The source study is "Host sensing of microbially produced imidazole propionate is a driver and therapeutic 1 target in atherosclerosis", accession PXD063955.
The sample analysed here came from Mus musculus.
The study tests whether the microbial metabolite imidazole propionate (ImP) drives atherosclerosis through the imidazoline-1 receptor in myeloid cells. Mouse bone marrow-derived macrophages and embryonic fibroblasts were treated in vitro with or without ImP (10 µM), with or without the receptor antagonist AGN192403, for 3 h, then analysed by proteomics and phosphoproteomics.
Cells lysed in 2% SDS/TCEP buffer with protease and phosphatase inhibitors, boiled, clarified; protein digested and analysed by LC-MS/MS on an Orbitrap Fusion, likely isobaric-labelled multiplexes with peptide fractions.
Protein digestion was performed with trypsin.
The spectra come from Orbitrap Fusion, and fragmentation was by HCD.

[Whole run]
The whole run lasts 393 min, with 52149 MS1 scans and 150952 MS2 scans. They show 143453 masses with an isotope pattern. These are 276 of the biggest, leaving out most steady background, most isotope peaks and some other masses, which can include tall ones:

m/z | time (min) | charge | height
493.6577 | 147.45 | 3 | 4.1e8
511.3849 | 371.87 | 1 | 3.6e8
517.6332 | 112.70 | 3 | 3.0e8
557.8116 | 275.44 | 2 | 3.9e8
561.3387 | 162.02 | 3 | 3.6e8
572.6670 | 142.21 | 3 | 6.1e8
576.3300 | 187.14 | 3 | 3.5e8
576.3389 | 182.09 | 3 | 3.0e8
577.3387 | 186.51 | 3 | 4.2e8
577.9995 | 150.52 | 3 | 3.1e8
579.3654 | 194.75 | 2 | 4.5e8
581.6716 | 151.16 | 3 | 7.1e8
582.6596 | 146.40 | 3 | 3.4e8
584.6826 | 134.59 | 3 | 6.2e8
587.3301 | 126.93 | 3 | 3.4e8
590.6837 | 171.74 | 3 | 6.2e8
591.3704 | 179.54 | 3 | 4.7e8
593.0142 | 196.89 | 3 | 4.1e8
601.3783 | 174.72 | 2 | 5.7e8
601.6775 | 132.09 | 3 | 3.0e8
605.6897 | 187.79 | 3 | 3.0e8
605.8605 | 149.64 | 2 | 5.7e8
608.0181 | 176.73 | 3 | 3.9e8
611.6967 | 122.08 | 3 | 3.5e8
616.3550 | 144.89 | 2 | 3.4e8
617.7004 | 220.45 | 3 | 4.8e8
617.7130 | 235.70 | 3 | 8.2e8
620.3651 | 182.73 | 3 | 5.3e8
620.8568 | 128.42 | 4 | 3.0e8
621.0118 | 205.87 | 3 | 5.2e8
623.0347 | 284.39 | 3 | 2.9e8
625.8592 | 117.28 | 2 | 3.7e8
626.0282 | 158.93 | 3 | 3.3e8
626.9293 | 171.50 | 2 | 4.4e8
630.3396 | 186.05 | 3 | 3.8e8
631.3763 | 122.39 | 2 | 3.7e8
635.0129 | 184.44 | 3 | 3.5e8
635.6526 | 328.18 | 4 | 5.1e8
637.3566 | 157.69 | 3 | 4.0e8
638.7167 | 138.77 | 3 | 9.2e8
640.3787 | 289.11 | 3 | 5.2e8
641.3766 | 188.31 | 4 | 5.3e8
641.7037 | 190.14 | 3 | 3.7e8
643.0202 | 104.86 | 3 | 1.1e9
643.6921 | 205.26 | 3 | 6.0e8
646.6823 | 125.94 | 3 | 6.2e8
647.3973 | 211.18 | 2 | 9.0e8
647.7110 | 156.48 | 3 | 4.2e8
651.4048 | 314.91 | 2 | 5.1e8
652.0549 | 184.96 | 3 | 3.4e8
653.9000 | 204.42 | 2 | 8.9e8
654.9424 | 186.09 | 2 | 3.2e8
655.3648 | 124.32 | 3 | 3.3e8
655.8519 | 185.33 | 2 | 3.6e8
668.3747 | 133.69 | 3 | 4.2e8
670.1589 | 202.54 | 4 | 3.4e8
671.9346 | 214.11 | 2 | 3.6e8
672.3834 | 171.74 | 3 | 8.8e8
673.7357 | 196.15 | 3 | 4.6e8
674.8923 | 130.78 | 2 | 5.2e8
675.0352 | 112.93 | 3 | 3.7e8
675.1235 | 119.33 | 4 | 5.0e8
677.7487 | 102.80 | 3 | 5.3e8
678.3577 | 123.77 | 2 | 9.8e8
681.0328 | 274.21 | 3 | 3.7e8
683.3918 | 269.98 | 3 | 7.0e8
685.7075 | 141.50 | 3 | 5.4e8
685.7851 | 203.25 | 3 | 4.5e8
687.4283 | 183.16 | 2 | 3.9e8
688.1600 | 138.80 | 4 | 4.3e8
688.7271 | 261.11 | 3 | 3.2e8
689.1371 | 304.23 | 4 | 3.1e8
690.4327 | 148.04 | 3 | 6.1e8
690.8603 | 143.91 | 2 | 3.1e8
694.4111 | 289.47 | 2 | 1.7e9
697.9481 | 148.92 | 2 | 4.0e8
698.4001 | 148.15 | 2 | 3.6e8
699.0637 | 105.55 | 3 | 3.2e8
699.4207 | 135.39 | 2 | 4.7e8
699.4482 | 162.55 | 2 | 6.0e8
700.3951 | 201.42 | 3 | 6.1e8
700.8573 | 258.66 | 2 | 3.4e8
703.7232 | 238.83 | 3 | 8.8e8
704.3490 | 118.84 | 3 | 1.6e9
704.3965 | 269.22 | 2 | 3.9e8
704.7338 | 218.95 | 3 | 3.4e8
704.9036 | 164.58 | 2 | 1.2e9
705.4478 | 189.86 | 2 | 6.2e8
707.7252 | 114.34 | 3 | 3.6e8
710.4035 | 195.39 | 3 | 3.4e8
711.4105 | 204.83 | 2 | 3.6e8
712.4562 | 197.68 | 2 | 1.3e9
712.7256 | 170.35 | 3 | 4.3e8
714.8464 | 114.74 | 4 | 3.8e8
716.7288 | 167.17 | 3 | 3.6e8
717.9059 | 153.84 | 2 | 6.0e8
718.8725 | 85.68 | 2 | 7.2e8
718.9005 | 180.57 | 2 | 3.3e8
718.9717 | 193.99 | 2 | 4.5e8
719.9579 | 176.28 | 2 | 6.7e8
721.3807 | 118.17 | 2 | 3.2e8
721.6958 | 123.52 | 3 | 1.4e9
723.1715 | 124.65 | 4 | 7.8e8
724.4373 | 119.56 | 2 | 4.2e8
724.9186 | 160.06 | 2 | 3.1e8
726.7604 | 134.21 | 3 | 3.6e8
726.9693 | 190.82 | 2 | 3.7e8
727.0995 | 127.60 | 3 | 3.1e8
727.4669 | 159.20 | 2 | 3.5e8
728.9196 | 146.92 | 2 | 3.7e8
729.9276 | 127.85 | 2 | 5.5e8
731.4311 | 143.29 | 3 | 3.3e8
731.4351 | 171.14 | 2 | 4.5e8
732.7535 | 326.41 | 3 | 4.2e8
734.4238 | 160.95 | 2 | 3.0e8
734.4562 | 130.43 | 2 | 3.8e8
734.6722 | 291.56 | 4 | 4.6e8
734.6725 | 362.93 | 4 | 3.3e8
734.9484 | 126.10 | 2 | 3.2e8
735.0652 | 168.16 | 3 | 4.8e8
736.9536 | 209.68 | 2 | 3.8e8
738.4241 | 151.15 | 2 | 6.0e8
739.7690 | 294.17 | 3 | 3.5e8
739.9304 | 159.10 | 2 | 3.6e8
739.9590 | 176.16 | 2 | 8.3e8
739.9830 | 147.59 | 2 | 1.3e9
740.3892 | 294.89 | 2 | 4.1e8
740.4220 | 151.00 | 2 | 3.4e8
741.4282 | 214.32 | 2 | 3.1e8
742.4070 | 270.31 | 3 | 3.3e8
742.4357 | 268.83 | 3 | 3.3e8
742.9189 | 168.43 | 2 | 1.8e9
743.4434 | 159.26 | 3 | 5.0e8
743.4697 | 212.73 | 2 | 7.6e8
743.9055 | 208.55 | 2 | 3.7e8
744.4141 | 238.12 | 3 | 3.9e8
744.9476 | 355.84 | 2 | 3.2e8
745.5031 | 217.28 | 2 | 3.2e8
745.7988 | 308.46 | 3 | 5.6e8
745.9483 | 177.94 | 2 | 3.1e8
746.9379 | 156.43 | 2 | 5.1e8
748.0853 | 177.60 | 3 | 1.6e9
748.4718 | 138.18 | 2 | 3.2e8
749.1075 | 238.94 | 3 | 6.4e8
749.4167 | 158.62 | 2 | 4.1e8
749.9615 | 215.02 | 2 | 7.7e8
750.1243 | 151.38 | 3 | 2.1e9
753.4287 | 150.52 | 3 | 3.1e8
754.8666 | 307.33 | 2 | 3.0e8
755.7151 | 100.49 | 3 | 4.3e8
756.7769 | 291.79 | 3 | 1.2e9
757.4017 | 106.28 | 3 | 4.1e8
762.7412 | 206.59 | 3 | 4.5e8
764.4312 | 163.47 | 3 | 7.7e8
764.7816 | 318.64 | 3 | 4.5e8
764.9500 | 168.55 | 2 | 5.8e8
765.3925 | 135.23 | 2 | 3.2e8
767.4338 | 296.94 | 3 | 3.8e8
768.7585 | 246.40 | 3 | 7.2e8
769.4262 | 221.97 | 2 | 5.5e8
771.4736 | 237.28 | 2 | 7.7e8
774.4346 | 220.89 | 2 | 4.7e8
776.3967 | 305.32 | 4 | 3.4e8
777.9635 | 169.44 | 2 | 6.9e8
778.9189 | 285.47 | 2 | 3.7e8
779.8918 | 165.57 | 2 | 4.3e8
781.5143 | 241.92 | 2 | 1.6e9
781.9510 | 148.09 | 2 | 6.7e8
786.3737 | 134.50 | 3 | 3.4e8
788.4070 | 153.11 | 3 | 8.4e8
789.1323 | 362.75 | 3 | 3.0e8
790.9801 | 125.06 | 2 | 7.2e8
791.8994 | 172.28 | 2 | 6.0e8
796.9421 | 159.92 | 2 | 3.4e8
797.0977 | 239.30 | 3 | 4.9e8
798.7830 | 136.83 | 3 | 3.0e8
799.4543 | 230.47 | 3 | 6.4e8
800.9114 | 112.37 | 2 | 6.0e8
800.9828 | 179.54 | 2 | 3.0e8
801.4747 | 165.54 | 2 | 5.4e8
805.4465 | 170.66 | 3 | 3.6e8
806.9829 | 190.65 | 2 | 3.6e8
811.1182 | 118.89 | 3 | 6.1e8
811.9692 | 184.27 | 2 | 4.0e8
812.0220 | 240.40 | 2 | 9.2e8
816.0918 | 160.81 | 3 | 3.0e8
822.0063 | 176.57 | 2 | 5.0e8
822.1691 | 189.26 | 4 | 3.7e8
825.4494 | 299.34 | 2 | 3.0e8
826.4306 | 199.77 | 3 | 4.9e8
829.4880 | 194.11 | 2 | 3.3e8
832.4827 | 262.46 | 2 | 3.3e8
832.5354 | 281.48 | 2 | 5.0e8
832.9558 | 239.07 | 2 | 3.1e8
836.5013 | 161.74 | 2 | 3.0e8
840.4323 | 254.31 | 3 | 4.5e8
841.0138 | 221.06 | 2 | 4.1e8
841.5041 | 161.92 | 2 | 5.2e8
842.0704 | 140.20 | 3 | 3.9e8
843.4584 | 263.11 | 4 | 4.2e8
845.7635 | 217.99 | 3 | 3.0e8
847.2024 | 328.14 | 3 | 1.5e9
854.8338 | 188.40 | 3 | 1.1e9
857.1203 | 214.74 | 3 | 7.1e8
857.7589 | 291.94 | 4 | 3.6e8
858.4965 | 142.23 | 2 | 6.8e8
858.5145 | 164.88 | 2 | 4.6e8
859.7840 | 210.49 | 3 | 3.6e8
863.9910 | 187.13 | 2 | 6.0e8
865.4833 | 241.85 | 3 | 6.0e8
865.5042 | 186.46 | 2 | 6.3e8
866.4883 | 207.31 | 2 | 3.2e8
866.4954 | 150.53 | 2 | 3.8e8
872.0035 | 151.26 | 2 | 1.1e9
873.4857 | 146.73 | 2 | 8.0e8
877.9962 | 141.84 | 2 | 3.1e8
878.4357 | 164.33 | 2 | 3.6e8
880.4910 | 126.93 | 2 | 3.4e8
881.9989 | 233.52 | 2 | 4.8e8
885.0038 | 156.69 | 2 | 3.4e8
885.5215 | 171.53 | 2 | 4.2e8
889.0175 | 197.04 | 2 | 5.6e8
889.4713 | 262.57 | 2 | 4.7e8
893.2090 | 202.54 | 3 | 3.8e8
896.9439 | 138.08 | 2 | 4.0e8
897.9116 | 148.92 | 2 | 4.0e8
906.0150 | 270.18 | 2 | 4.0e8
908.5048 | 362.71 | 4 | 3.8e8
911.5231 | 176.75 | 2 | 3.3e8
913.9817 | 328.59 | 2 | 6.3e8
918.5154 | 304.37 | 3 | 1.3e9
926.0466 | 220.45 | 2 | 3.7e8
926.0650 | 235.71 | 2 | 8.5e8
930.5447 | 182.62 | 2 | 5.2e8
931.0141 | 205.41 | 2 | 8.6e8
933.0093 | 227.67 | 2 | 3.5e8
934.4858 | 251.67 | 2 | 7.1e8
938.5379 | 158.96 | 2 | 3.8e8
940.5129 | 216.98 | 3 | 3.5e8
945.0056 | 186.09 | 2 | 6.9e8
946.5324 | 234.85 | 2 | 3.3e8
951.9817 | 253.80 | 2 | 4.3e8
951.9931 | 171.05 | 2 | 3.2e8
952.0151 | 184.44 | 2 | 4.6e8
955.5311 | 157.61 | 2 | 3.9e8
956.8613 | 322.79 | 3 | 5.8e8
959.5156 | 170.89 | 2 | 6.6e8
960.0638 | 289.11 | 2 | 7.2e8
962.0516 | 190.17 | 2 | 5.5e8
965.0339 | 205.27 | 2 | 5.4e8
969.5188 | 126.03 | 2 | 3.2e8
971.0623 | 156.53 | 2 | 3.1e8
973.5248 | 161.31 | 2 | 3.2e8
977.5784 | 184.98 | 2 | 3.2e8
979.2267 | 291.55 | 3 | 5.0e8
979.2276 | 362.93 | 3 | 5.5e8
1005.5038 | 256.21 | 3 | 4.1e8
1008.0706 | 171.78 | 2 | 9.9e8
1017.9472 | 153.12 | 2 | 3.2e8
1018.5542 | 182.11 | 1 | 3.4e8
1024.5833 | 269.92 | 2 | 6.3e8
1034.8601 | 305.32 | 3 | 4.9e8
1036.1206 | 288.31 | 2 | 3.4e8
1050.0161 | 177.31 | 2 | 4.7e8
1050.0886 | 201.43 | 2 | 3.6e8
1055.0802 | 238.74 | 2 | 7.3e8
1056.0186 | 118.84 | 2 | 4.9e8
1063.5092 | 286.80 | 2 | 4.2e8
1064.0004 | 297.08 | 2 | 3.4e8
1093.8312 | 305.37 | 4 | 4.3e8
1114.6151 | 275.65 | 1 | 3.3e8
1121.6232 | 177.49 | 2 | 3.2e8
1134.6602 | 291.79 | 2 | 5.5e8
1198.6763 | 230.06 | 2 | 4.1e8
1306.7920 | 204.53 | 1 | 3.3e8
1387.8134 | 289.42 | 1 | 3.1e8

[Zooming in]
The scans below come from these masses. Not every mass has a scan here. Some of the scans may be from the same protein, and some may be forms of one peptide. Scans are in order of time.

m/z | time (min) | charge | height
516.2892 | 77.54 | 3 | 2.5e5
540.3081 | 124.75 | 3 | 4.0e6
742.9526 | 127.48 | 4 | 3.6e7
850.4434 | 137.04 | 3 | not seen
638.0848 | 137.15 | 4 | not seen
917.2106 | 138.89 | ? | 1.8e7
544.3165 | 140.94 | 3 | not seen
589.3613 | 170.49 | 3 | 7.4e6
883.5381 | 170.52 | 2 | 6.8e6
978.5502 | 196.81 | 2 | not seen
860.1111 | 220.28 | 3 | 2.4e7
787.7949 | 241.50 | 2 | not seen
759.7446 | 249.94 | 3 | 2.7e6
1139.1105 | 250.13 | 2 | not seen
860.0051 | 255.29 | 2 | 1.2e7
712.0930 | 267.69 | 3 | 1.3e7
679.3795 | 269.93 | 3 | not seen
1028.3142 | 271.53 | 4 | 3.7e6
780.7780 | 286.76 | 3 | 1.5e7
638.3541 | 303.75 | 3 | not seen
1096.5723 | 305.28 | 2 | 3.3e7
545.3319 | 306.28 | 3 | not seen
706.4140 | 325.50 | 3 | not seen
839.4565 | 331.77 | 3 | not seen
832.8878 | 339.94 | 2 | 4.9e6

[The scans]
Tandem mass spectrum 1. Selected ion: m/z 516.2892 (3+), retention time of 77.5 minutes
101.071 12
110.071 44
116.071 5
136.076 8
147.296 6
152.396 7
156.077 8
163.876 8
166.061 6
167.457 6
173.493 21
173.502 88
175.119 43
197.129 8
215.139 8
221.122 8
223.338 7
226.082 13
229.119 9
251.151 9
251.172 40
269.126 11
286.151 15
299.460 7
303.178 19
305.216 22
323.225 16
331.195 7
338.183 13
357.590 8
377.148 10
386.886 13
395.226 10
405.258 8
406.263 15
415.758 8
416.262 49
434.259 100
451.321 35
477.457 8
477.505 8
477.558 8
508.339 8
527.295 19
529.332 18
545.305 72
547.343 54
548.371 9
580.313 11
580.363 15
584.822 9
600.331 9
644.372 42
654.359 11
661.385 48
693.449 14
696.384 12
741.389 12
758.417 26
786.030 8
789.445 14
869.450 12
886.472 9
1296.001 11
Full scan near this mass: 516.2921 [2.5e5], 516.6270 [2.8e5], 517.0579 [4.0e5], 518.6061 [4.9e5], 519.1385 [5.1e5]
Suggested sequence: [TMTpro]-EINQNVEIQR
Estimated confidence: 0.99
Competing matches: none found
Identified fragments: 434.259 [b1], 545.305 [y4], 547.343 [b2], 416.262 [y3], 661.385 [b3], 175.119 [y1], 644.372 [y5], 758.417 [y6], 305.216 [intact tag], 527.295 [y4-H2O], 303.178 [y2], 529.332 [b2-H2O], 406.263 [a1], 286.151 [y2-NH3], 789.445 [b4], 101.071 [imm(Q)], 741.389 [y6-NH3], 869.450 [y7-NH3], 886.472 [y7], 229.119 [internal-VE]

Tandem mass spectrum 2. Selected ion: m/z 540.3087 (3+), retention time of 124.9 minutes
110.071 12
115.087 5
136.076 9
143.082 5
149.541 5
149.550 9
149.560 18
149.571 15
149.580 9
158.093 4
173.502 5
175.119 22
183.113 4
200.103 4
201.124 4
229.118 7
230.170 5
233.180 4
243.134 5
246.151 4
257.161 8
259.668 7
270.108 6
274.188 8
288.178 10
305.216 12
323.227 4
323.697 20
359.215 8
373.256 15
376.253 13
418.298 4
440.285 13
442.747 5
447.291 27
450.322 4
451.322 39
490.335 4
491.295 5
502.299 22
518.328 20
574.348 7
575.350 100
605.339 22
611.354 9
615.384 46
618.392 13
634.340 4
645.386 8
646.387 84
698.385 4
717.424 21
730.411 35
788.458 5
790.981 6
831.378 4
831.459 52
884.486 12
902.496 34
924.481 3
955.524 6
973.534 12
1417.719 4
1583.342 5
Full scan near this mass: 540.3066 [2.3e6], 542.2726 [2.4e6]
Suggested sequence: [TMTpro]-AAAGAAATDLEVVR
Estimated confidence: 0.99
Competing matches: none found
Identified fragments: 575.350 [b4], 646.387 [b5], 831.459 [y7], 615.384 [y5], 730.411 [y6], 902.496 [y8], 447.291 [b2], 502.299 [y4], 175.119 [y1], 717.424 [b6], 518.328 [b3], 373.256 [y3], 618.392 [a5], 376.253 [b1], 305.216 [intact tag], 973.534 [y9], 884.486 [y8-H2O], 274.188 [y2], 257.161 [y2-NH3], 229.118 [internal-DL], 955.524 [y9-H2O], 143.082 [internal-AA], 243.134 [internal-LE], 442.747 [y8-H2O^2], 788.458 [b7], 115.087 [internal-AA-CO], 200.103 [internal-AAG], 158.093 [y1-NH3], 201.124 [internal-DL-CO], 490.335 [a3]

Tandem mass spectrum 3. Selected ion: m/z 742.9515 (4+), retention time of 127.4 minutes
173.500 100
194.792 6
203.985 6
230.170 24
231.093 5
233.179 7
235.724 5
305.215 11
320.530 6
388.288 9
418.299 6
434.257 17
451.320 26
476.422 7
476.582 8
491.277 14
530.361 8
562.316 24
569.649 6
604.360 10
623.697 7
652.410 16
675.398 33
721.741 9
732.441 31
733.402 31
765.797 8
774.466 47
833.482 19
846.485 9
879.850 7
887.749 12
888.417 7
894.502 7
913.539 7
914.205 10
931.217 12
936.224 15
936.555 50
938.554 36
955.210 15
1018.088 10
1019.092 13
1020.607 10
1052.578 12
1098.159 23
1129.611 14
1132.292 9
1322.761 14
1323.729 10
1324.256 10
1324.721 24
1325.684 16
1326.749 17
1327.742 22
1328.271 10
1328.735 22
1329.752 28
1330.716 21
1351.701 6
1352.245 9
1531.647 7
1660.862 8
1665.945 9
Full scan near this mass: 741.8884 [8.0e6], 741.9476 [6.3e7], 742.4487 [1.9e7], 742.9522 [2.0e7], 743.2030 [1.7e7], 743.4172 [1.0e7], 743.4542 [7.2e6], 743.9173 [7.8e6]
Suggested sequence: [TMTpro]-EQIVPK[TMTpro]PEEEVAQK[TMTpro]K[TMTpro]
Estimated confidence: 0.99
Competing matches: none found
Identified fragments: 774.466 [b4], 675.398 [b3], 732.441 [y11^3], 451.320 [y1], 562.316 [b2], 1098.159 [y11^2], 833.482 [y9^2], 434.257 [b1], 652.410 [b6^2], 305.215 [intact tag], 1665.945 [y9], 894.502 [b10^2]

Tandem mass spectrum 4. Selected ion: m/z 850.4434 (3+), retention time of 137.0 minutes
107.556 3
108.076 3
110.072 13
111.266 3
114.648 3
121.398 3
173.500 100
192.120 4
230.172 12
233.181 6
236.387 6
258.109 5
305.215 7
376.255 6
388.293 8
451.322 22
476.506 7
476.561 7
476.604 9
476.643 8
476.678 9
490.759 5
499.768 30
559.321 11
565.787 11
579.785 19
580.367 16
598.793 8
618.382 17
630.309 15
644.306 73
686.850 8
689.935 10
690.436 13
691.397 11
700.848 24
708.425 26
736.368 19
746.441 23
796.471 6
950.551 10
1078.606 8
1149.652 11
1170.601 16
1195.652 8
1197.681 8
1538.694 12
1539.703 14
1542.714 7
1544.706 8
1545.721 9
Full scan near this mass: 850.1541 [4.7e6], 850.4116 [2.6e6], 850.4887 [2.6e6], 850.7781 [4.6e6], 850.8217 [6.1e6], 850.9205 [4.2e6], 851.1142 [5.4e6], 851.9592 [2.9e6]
Suggested sequence: [TMTpro]-ALEQHDC[Carbamidomethyl]EIAQEIQEK[TMTpro]
Estimated confidence: 0.99
Competing matches: none found
Identified fragments: 644.306 [b8^2], 499.768 [b6^2], 708.425 [y3], 700.848 [b9^2], 746.441 [b4], 451.322 [y1], 579.785 [b7^2], 736.368 [b10^2], 618.382 [b3], 580.367 [y2], 110.072 [imm(H)], 1149.652 [y7], 691.397 [y3-NH3], 950.551 [y5], 1078.606 [y6], 305.215 [intact tag], 376.255 [b1], 490.759 [b6-H2O^2], 258.109 [internal-EQ]

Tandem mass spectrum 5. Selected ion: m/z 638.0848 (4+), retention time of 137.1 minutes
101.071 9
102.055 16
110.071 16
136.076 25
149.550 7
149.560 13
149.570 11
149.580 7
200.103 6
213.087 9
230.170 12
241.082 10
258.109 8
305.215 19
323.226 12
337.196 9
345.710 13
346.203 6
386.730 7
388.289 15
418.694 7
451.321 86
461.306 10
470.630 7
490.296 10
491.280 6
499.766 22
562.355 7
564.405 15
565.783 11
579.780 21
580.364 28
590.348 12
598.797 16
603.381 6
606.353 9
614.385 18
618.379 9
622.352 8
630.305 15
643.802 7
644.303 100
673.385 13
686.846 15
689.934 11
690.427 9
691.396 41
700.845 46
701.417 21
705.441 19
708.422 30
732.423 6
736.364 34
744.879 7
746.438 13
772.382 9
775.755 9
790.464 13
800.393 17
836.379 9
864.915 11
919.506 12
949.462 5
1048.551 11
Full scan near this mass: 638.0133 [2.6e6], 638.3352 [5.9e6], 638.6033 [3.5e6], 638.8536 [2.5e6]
Same neutral mass as scan 4, at another charge and at about the same time. Recurring here: scan 4's b6^2, b7^2, b8^2, b9^2, b10^2, y1, y2 and y3.
Suggested sequence: [TMTpro]-ALEQHDC[Carbamidomethyl]EIAQEIQEK[TMTpro]
Estimated confidence: 0.99
Competing matches: none found
Identified fragments: 644.303 [b8^2], 451.321 [y1], 700.845 [b9^2], 691.396 [y3-NH3], 736.364 [b10^2], 708.422 [y3], 580.364 [y2], 499.766 [b6^2], 579.780 [b7^2], 305.215 [intact tag], 800.393 [b11^2], 110.071 [imm(H)], 102.055 [imm(E)], 746.438 [b4], 345.710 [y3-H2O^2], 864.915 [b12^2], 101.071 [imm(Q)], 618.379 [b3], 258.109 [internal-EQ], 562.355 [y2-H2O], 346.203 [y3-NH3^2], 200.103 [internal-AQ]

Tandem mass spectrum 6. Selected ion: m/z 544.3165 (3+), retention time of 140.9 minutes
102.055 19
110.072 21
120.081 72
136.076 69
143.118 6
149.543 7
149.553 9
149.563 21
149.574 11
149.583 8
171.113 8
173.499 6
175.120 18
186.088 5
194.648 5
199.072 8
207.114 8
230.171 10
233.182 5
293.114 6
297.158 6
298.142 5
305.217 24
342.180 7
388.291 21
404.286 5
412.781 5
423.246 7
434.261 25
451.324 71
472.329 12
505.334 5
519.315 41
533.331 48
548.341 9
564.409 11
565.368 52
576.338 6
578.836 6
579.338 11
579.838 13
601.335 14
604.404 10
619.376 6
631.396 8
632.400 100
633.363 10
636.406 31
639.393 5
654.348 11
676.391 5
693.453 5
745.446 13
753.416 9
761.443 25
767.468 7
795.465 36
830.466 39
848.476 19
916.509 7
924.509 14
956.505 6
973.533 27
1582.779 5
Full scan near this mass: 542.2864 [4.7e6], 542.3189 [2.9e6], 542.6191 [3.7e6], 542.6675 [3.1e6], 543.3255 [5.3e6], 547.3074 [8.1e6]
Suggested sequence: [TMTpro]-EVVESFANK[TMTpro]
Estimated confidence: 0.90
Competing matches: none found
Identified fragments: 632.400 [b3], 120.081 [imm(F)], 451.324 [y1], 565.368 [y2], 533.331 [b2], 830.466 [b5-H2O], 636.406 [y3], 434.261 [b1], 761.443 [b4], 305.217 [intact tag], 102.055 [imm(E)], 848.476 [b5], 604.404 [a3], 548.341 [y2-NH3], 619.376 [y3-NH3], 186.088 [internal-AN], 505.334 [a2]

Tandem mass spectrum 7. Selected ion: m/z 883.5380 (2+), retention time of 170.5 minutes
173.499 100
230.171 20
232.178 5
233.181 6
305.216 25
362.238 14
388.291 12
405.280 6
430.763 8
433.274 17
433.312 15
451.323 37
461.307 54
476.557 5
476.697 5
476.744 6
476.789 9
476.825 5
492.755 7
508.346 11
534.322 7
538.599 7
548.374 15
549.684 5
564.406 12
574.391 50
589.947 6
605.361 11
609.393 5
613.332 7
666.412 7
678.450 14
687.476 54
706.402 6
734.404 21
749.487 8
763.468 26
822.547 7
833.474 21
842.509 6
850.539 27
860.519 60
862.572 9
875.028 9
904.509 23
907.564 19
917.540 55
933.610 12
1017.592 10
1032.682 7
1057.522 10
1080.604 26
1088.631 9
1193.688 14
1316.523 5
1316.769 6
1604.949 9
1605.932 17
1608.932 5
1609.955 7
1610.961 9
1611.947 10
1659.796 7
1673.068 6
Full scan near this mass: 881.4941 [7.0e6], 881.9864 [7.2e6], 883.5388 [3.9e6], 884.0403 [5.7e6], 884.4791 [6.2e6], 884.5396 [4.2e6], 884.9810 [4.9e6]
Suggested sequence: [TMTpro]-QTAEVALANLK[TMTpro]
Estimated confidence: 0.99
Competing matches: none found
Identified fragments: 451.323 [y1], 305.216 [intact tag], 904.509 [b6], 734.404 [b4], 833.474 [b5], 433.274 [b1], 433.312 [y1-H2O], 678.450 [y3], 564.406 [y2], 933.610 [y6], 605.361 [b3], 1017.592 [b7], 875.028 [prec-NH3^2], 1088.631 [b8], 862.572 [y5], 749.487 [y4], 534.322 [b2], 1032.682 [y7], 1316.769 [y10-NH3], 405.280 [a1]

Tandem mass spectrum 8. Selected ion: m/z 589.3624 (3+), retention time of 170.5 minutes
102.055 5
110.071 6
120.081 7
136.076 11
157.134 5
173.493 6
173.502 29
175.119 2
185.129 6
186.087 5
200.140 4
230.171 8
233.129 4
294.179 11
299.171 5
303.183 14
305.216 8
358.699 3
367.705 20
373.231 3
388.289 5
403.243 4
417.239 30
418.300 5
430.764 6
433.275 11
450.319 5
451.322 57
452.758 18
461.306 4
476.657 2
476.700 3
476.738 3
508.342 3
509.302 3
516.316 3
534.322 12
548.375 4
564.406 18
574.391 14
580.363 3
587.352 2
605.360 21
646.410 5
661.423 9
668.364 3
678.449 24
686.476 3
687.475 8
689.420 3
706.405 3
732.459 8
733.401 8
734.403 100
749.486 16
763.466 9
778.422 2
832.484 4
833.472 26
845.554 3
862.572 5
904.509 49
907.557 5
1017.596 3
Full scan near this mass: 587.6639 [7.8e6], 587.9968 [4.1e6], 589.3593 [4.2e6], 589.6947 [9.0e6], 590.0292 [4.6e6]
The same neutral mass as scan 7, in a different charge state and at about the same time. The peaks in common include that scan's b5, b6, b7, y1, y2, y3, y4 and y5.
Suggested sequence: [TMTpro]-QTAEVALANLK[TMTpro]
Estimated confidence: 0.99
Competing matches: none found
Identified fragments: 734.403 [b4], 451.322 [y1], 904.509 [b6], 833.472 [b5], 678.449 [y3], 605.360 [b3], 564.406 [y2], 749.486 [y4], 534.322 [b2], 433.275 [b1], 661.423 [y3-NH3], 732.459 [y4-NH3], 305.216 [intact tag], 185.129 [internal-AL], 102.055 [imm(E)], 299.171 [internal-LAN], 862.572 [y5], 157.134 [internal-AL-CO], 186.087 [internal-AN], 1017.596 [b7], 516.316 [b2-H2O], 706.405 [a4], 587.352 [b3-H2O]

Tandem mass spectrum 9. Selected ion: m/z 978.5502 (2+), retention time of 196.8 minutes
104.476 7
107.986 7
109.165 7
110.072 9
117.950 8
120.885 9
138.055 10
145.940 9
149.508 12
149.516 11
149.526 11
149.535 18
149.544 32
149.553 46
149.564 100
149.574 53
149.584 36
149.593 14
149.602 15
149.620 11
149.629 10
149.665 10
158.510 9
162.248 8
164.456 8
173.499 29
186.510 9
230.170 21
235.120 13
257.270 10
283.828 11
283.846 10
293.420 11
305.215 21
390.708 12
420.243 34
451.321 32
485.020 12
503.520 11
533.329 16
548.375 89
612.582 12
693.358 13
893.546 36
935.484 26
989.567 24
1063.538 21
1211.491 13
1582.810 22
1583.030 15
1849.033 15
Suggested sequence: [TMTpro]-DIC[Carbamidomethyl]IEQPTFPK[TMTpro]
Estimated confidence: 0.90
Competing matches: none found
Identified fragments: 548.375 [y2], 893.546 [y5], 420.243 [b1], 451.321 [y1], 935.484 [b5], 305.215 [intact tag], 1063.538 [b6], 533.329 [b2], 693.358 [b3]

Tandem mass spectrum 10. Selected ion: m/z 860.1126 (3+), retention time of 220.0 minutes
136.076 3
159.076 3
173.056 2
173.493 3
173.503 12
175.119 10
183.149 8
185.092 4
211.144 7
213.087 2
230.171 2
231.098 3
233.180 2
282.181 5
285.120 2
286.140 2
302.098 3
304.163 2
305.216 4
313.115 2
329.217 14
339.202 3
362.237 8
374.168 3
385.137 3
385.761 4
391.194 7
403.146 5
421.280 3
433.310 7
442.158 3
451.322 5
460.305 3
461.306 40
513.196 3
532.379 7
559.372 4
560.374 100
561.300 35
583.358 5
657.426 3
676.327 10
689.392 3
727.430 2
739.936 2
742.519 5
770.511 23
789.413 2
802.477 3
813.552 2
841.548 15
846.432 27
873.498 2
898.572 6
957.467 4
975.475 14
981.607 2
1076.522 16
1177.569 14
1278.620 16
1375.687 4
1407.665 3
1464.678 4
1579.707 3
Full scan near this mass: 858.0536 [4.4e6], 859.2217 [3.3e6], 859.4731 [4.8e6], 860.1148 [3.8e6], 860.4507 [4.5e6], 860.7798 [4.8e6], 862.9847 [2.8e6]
Suggested sequence: [TMTpro]-QQQLAGNGTPFEESLAGLQER with an M+1 precursor
Estimated confidence: 0.55
Competing matches: [TMTpro]-QQQLAGN[Deamidated]GTPFEESLAGLQER 0.15
Identified fragments under the best match: 1278.620 [y11], 175.119 [y1], 1375.687 [y12], 305.216 [intact tag], 802.477 [b4], 689.392 [b3], 304.163 [y2]

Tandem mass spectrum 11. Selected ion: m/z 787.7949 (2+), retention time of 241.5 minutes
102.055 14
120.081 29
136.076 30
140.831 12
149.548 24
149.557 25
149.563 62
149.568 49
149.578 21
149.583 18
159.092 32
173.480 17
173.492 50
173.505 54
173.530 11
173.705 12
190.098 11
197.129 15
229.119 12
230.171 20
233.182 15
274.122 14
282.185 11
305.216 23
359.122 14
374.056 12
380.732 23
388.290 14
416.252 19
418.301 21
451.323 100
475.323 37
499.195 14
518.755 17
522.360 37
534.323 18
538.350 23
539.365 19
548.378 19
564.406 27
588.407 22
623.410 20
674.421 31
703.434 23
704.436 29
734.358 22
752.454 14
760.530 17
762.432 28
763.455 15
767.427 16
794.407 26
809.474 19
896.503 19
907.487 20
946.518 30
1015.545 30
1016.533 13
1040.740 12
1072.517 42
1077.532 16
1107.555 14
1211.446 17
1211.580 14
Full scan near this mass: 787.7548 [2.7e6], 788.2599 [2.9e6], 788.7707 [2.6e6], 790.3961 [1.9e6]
Suggested sequence: no reliable match

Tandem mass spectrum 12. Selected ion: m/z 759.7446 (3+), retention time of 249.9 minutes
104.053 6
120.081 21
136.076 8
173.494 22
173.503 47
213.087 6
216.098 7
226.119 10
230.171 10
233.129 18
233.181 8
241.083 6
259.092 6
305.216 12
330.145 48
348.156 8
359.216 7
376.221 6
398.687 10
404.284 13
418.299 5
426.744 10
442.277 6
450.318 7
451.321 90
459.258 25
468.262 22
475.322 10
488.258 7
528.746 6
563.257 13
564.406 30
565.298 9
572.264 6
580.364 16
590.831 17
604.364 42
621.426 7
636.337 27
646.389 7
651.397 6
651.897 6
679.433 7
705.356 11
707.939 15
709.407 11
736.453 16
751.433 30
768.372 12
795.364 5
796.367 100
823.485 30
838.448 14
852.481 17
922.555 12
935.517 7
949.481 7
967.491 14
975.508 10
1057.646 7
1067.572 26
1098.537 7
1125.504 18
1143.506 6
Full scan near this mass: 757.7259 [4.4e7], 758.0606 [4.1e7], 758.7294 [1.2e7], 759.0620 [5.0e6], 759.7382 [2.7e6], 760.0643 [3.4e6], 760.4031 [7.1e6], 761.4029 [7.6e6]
Suggested sequence: [TMTpro]-EMAC[Carbamidomethyl]PYSVLVSGDIK[TMTpro]
Estimated confidence: 0.99
Competing matches: none found
Identified fragments: 796.367 [b4], 451.321 [y1], 330.145 [internal-PYS-H2O], 564.406 [y2], 823.485 [y5], 636.337 [b3], 1125.504 [b7-H2O], 736.453 [y4], 305.216 [intact tag], 768.372 [a4], 922.555 [y6], 565.298 [b2], 136.076 [imm(Y)], 348.156 [internal-PYS], 679.433 [y3], 104.053 [imm(M)]
Another precursor seems to contribute: [TMTpro]-VAEFTTNLMEEEEK[TMTpro] (3+, m/z 760.06): 475.322 [b2], 580.364 [y2], 604.364 [b3], 709.407 [y3], 751.433 [b4], 838.448 [y4], 852.481 [b5], 967.491 [y5], 1067.572 [b7], 1098.537 [y6]

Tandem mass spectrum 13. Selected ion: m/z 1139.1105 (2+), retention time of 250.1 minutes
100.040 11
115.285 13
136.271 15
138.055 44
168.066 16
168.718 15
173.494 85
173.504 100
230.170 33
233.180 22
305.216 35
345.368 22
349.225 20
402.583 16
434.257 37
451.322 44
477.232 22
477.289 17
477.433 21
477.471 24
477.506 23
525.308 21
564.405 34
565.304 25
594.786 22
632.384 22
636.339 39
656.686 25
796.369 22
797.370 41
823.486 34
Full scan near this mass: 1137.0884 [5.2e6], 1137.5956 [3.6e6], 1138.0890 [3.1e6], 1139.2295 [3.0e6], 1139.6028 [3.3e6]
The same neutral mass as scan 12, at another charge and at about the same time. Shared peaks include scan 12's b2, b3, b4, y1, y2 and y5.
Suggested sequence: [TMTpro]-EMAC[Carbamidomethyl]PYSVLVSGDIK[TMTpro]
Estimated confidence: 0.99
Competing matches: none found
Identified fragments: 451.322 [y1], 636.339 [b3], 434.257 [b1], 305.216 [intact tag], 823.486 [y5], 564.405 [y2], 565.304 [b2], 796.369 [b4]

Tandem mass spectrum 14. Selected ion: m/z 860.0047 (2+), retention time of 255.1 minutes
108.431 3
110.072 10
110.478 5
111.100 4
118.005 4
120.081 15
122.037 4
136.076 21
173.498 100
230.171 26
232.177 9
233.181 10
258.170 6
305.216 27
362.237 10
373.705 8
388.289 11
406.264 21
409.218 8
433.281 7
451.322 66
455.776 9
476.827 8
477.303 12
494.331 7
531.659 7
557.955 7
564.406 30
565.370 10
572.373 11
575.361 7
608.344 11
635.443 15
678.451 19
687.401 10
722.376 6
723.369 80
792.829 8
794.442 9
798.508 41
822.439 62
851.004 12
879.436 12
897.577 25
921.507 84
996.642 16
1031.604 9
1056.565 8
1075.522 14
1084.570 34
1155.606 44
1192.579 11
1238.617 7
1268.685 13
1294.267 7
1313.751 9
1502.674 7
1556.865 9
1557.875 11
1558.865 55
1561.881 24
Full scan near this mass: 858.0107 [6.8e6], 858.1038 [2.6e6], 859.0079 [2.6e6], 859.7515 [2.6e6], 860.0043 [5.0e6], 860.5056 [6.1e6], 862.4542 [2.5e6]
Suggested sequence: [TMTpro]-LFLTM[Oxidation]DNLK[TMTpro]
Estimated confidence: 0.70
Competing matches: none found
Identified fragments: 451.322 [y1], 1155.606 [b7], 564.406 [y2], 305.216 [intact tag], 678.451 [b3], 120.081 [imm(F)], 1268.685 [b8], 851.004 [prec-H2O^2], 565.370 [b2]

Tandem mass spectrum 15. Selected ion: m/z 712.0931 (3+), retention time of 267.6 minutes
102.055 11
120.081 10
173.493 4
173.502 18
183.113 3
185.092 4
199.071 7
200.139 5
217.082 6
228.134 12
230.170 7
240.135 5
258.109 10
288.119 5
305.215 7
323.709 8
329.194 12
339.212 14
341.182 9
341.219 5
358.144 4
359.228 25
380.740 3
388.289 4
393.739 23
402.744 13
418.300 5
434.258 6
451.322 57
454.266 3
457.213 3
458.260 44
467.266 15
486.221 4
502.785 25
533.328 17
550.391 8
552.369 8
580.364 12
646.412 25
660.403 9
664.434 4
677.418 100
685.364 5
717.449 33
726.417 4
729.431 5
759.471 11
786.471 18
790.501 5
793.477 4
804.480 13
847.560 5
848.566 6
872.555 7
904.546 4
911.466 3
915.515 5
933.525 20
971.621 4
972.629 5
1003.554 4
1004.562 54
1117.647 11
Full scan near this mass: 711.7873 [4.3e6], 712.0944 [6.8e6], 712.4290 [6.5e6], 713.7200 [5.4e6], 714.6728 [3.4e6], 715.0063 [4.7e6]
Suggested sequence: [TMTpro]-EVLASEAILNIPEK[TMTpro]
Estimated confidence: 0.99
Competing matches: none found
Identified fragments: 677.418 [y3], 451.322 [y1], 1004.562 [b7], 717.449 [b4], 646.412 [b3], 933.525 [b6], 786.471 [b5-H2O], 533.328 [b2], 339.212 [y3^2], 804.480 [b5], 228.134 [internal-LN], 580.364 [y2], 1117.647 [b8], 102.055 [imm(E)], 305.215 [intact tag], 199.071 [internal-SE-H2O], 434.258 [b1], 217.082 [internal-SE], 341.219 [internal-ILN], 915.515 [b6-H2O], 200.139 [internal-LN-CO], 288.119 [internal-ASE], 790.501 [y4], 904.546 [y5]
Another precursor seems to contribute: [TMTpro]-LGQGVLVQVSPSLVK[TMTpro] (3+, m/z 711.45): 550.391 [y2], 660.403 [b4], 759.471 [b5], 847.560 [y5], 872.555 [b6], 971.621 [b7]

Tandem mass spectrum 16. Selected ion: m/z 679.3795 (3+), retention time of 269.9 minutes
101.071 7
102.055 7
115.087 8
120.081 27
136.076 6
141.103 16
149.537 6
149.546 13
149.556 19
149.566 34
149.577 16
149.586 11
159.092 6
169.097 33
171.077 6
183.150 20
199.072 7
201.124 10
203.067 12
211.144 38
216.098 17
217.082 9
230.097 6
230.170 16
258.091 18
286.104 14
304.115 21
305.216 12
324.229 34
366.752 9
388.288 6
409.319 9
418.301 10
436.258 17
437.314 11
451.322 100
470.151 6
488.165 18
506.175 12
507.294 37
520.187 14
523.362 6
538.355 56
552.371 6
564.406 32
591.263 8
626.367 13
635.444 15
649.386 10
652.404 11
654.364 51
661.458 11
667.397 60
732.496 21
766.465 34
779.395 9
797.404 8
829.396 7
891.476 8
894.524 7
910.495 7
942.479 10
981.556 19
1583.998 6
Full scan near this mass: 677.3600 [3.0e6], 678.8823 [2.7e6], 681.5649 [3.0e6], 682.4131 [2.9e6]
Suggested sequence: SDTSDIPLLLSQVESK[TMTpro]
Estimated confidence: 0.90
Competing matches: none found
Identified fragments: 451.322 [y1], 667.397 [y3], 538.355 [y2], 324.229 [internal-IPL], 766.465 [y4], 304.115 [b3], 981.556 [y6], 488.165 [b5-H2O], 286.104 [b3-H2O], 203.067 [b2], 305.216 [intact tag], 506.175 [b5], 437.314 [internal-IPLL], 652.404 [internal-PLLLSQ], 942.479 [b9], 649.386 [y3-H2O], 894.524 [y5], 102.055 [imm(E)], 829.396 [b8], 101.071 [imm(Q)]

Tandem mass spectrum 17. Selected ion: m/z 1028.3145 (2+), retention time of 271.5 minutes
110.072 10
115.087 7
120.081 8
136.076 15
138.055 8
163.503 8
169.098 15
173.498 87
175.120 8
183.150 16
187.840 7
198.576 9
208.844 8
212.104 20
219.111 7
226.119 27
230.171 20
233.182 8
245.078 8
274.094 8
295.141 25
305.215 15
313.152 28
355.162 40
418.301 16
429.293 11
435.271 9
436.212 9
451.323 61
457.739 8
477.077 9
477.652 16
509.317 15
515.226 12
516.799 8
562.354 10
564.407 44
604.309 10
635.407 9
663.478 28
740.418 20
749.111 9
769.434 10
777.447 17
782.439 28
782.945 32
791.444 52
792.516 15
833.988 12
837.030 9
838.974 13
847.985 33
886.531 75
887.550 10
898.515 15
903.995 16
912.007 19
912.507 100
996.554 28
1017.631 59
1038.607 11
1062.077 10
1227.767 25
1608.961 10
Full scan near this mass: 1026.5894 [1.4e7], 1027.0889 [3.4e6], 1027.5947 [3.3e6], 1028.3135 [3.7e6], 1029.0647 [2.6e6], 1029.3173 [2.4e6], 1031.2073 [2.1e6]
Suggested sequence: unknown

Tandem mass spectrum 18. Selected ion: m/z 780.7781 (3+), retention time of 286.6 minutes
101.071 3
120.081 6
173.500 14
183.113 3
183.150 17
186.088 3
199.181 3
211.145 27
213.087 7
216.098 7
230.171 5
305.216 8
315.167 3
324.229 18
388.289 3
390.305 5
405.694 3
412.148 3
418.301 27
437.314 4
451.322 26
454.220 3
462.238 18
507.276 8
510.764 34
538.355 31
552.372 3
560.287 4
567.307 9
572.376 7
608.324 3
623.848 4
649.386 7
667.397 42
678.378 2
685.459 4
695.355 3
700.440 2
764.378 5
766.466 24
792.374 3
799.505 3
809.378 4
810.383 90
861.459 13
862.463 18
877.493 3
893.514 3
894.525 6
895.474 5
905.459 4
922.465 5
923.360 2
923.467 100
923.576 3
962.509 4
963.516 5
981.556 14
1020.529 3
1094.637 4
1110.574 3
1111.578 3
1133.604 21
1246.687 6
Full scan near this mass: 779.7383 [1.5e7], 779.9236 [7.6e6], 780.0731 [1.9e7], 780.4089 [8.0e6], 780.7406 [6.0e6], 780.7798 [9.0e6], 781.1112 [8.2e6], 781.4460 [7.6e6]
Against scan 16, the neutral mass is about 304.20 Da heavier. Shared peaks include scan 16's y1, y2, y3, y4, y5 and y6. Shifted by that mass: scan 16's b3 to 608.324, b5 to 810.383, b8 to 1133.604, b9 to 1246.687.
Suggested sequence: [TMTpro]-SDTSDIPLLLSQVESK[TMTpro]
Estimated confidence: 0.99
Competing matches: none found
Identified fragments: 923.467 [b6], 810.383 [b5], 667.397 [y3], 538.355 [y2], 211.145 [internal-IP], 451.322 [y1], 766.466 [y4], 1133.604 [b8], 324.229 [internal-IPL], 183.150 [internal-IP-CO], 981.556 [y6], 305.216 [intact tag], 507.276 [b2], 216.098 [internal-SQ], 649.386 [y3-H2O], 1246.687 [b9], 894.525 [y5], 895.474 [a6], 905.459 [b6-H2O], 1094.637 [y7], 437.314 [internal-IPLL], 877.493 [y5-NH3], 792.374 [b5-H2O], 608.324 [b3], 695.355 [b4], 101.071 [imm(Q)], 315.167 [internal-SQV], 1020.529 [b7]

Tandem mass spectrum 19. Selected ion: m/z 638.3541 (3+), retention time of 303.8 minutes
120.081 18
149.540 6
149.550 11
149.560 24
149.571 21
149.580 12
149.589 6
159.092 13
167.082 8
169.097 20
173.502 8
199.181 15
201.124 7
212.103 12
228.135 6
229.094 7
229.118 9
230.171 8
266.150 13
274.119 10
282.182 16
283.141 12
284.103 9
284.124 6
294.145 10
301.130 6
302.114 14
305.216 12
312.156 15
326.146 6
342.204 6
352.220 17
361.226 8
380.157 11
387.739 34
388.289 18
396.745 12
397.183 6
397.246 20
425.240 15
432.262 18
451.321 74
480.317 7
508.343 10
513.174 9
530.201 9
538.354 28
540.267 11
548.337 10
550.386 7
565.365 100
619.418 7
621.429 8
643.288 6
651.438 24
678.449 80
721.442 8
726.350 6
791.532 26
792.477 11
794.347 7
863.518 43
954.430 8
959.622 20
Suggested sequence: not identified

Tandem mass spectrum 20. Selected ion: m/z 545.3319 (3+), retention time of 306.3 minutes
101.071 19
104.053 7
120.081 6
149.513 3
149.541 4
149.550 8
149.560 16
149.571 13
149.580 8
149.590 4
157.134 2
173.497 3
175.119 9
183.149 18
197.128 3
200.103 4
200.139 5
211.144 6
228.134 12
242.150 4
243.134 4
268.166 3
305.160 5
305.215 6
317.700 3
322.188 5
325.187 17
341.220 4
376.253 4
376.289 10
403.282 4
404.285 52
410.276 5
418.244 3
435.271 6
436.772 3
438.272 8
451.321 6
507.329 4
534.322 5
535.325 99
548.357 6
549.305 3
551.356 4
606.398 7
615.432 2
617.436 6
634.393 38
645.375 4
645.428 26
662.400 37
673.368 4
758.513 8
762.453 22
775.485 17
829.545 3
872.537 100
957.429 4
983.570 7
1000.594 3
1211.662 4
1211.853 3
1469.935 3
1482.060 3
Suggested sequence: [TMTpro]-VMVQPINLIFR
Estimated confidence: 0.99
Competing matches: none found
Identified fragments: 872.537 [y7], 535.325 [b2], 404.285 [b1], 634.393 [b3], 662.400 [y5], 762.453 [b4], 101.071 [imm(Q)], 183.149 [internal-PI-CO], 325.187 [internal-VQP], 775.485 [y6], 228.134 [internal-VQ], 376.289 [a1], 175.119 [y1], 438.272 [internal-VQPI], 104.053 [imm(M)], 983.570 [y8-NH3], 606.398 [a3], 120.081 [imm(F)], 305.215 [intact tag], 548.357 [y4], 435.271 [y3], 211.144 [internal-PI], 200.139 [internal-VQ-CO], 305.160 [y2-NH3], 322.188 [y2], 341.220 [internal-INL], 507.329 [a2], 551.356 [internal-PINLI], 645.375 [y5-NH3], 1000.594 [y8], 436.772 [y7^2], 418.244 [y3-NH3]

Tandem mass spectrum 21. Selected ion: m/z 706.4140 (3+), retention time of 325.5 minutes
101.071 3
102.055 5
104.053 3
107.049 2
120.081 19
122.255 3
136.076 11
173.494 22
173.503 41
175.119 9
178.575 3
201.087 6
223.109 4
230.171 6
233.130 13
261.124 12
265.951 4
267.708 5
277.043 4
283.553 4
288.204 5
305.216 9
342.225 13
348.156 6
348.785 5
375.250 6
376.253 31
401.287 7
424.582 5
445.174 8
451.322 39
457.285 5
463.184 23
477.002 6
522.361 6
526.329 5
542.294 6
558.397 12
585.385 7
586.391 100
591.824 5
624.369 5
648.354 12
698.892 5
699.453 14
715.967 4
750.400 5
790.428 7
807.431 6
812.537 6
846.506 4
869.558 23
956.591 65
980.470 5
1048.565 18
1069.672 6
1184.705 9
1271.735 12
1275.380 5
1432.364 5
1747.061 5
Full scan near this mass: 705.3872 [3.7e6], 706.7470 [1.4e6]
Suggested sequence: [TMTpro]-APLPYSDISGLNALLLR
Estimated confidence: 0.99
Competing matches: none found
Identified fragments: 586.391 [b3], 956.591 [y9], 376.253 [b1], 463.184 [internal-PYSD], 869.558 [y8], 1048.565 [b7], 699.453 [y6], 233.130 [internal-PY-CO], 261.124 [internal-PY], 558.397 [a3], 1271.735 [y12], 136.076 [imm(Y)], 305.216 [intact tag], 175.119 [y1], 1184.705 [y11], 401.287 [y3], 348.156 [internal-PYS], 1069.672 [y10], 812.537 [y7], 288.204 [y2], 846.506 [b5]

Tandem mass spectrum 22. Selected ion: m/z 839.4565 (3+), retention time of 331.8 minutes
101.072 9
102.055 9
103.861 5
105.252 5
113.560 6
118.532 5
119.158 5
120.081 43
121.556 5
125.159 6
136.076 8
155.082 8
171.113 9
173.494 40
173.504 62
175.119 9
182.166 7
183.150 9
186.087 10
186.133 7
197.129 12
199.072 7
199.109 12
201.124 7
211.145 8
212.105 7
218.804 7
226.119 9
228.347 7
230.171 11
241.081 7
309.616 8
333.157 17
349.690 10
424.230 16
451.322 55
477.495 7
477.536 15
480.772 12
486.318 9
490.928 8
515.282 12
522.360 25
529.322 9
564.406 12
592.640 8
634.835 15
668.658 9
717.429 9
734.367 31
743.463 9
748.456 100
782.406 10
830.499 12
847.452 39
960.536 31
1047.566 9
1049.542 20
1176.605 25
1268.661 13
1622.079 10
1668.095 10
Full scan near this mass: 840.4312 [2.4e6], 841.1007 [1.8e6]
Suggested sequence: [TMTpro]-GQEDLLSEFGQFLPEAK[TMTpro]
Estimated confidence: 0.99
Competing matches: none found
Identified fragments: 748.456 [y4], 451.322 [y1], 120.081 [imm(F)], 847.452 [b5], 734.367 [b4], 960.536 [b6], 522.360 [y2], 1176.605 [b8], 333.157 [internal-FGQ], 102.055 [imm(E)], 101.072 [imm(Q)], 1047.566 [b7]

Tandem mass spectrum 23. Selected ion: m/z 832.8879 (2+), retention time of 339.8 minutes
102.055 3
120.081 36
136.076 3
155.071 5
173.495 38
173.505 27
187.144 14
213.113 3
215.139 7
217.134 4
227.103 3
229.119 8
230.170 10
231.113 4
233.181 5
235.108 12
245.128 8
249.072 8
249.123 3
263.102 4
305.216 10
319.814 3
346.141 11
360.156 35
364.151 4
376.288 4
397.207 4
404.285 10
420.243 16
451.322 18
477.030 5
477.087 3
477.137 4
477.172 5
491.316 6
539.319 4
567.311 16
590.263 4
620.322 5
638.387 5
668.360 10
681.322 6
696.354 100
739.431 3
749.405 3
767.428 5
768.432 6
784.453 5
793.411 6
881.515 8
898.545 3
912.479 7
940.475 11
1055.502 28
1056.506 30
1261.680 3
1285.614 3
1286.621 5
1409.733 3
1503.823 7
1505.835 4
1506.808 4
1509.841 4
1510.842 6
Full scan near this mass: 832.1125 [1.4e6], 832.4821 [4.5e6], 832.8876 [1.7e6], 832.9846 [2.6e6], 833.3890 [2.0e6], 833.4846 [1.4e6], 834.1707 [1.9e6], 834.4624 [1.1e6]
Suggested sequence: [TMTpro]-DFEPFDFTLDD
Estimated confidence: 0.99
Competing matches: none found
Identified fragments: 696.354 [b3], 120.081 [imm(F)], 360.156 [internal-PFD], 1056.506 [b6 isotope], 1055.502 [b6], 420.243 [b1], 567.311 [b2], 940.475 [b5], 346.141 [internal-DFT-H2O], 305.216 [intact tag], 668.360 [a3], 249.072 [y2], 912.479 [a5], 793.411 [b4], 1286.621 [b8-H2O isotope], 364.151 [internal-DFT], 539.319 [a2], 1285.614 [b8-H2O], 102.055 [imm(E)]

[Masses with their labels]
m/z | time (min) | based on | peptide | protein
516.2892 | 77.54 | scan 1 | [TMTpro]-EINQNVEIQR | Bicd2
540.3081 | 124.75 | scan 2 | [TMTpro]-AAAGAAATDLEVVR | Pigs
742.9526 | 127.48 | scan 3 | [TMTpro]-EQIVPK[TMTpro]PEEEVAQK[TMTpro]K[TMTpro] | Rpl17
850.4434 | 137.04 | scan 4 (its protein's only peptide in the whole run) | [TMTpro]-ALEQHDC[Carbamidomethyl]EIAQEIQEK[TMTpro] | Ccdc50 (rests on one peptide)
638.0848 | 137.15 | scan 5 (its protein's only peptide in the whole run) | [TMTpro]-ALEQHDC[Carbamidomethyl]EIAQEIQEK[TMTpro] | Ccdc50 (rests on one peptide)
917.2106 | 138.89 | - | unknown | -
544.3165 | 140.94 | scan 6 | [TMTpro]-EVVESFANK[TMTpro] | Ranbp2
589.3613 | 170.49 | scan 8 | [TMTpro]-QTAEVALANLK[TMTpro] | Bicd2 (or a close relative)
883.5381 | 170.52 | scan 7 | [TMTpro]-QTAEVALANLK[TMTpro] | Bicd2 (or a close relative)
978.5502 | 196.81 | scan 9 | [TMTpro]-DIC[Carbamidomethyl]IEQPTFPK[TMTpro] | Nipbl
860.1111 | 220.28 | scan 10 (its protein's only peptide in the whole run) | [TMTpro]-QQQLAGNGTPFEESLAGLQER with an M+1 precursor (uncertain) | Stat6, if the peptide is right (rests on one peptide)
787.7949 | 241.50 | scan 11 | unknown | -
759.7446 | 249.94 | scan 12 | [TMTpro]-EMAC[Carbamidomethyl]PYSVLVSGDIK[TMTpro] | Fam98b
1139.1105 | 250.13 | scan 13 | [TMTpro]-EMAC[Carbamidomethyl]PYSVLVSGDIK[TMTpro] | Fam98b
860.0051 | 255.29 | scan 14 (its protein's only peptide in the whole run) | [TMTpro]-LFLTM[Oxidation]DNLK[TMTpro] (uncertain) | Catsperb, if the peptide is right (rests on one peptide)
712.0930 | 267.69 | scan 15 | [TMTpro]-EVLASEAILNIPEK[TMTpro] | Cwf19l1
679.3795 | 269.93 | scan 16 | SDTSDIPLLLSQVESK[TMTpro] | Fam98b
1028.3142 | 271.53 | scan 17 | unknown | -
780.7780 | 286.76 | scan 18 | [TMTpro]-SDTSDIPLLLSQVESK[TMTpro] | Fam98b
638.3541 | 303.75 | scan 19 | unknown | -
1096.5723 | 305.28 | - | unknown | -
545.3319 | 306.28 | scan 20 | [TMTpro]-VMVQPINLIFR | Snrpe
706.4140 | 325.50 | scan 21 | [TMTpro]-APLPYSDISGLNALLLR | Pigs
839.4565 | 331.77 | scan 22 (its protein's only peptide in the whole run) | [TMTpro]-GQEDLLSEFGQFLPEAK[TMTpro] | Sin3b (rests on one peptide)
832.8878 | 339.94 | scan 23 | [TMTpro]-DFEPFDFTLDD | Cwf19l1

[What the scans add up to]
- Scans 1, 7 and 8: 2 peptides of Protein bicaudal D homolog 2 (Bicd2, Q921C5). These scans cover residues 151-160 and 698-708 of its 820 residues. 1 of the peptides could also come from a close relative.
- Scans 2 and 21: 2 peptides of GPI-anchor transamidase component PIGS (Pigs, Q6PD26). These scans cover residues 2-15 and 44-60 of its 555 residues.
- Scans 12, 13, 16 and 18: 2 peptides of Protein FAM98B (Fam98b, Q80VD1). These scans cover residues 90-104 and 162-177 of its 429 residues.
- Scans 15 and 23: 2 peptides of CWF19-like protein 1 (Cwf19l1, Q8CI33). These scans cover residues 491-504 and 527-537 of its 537 residues.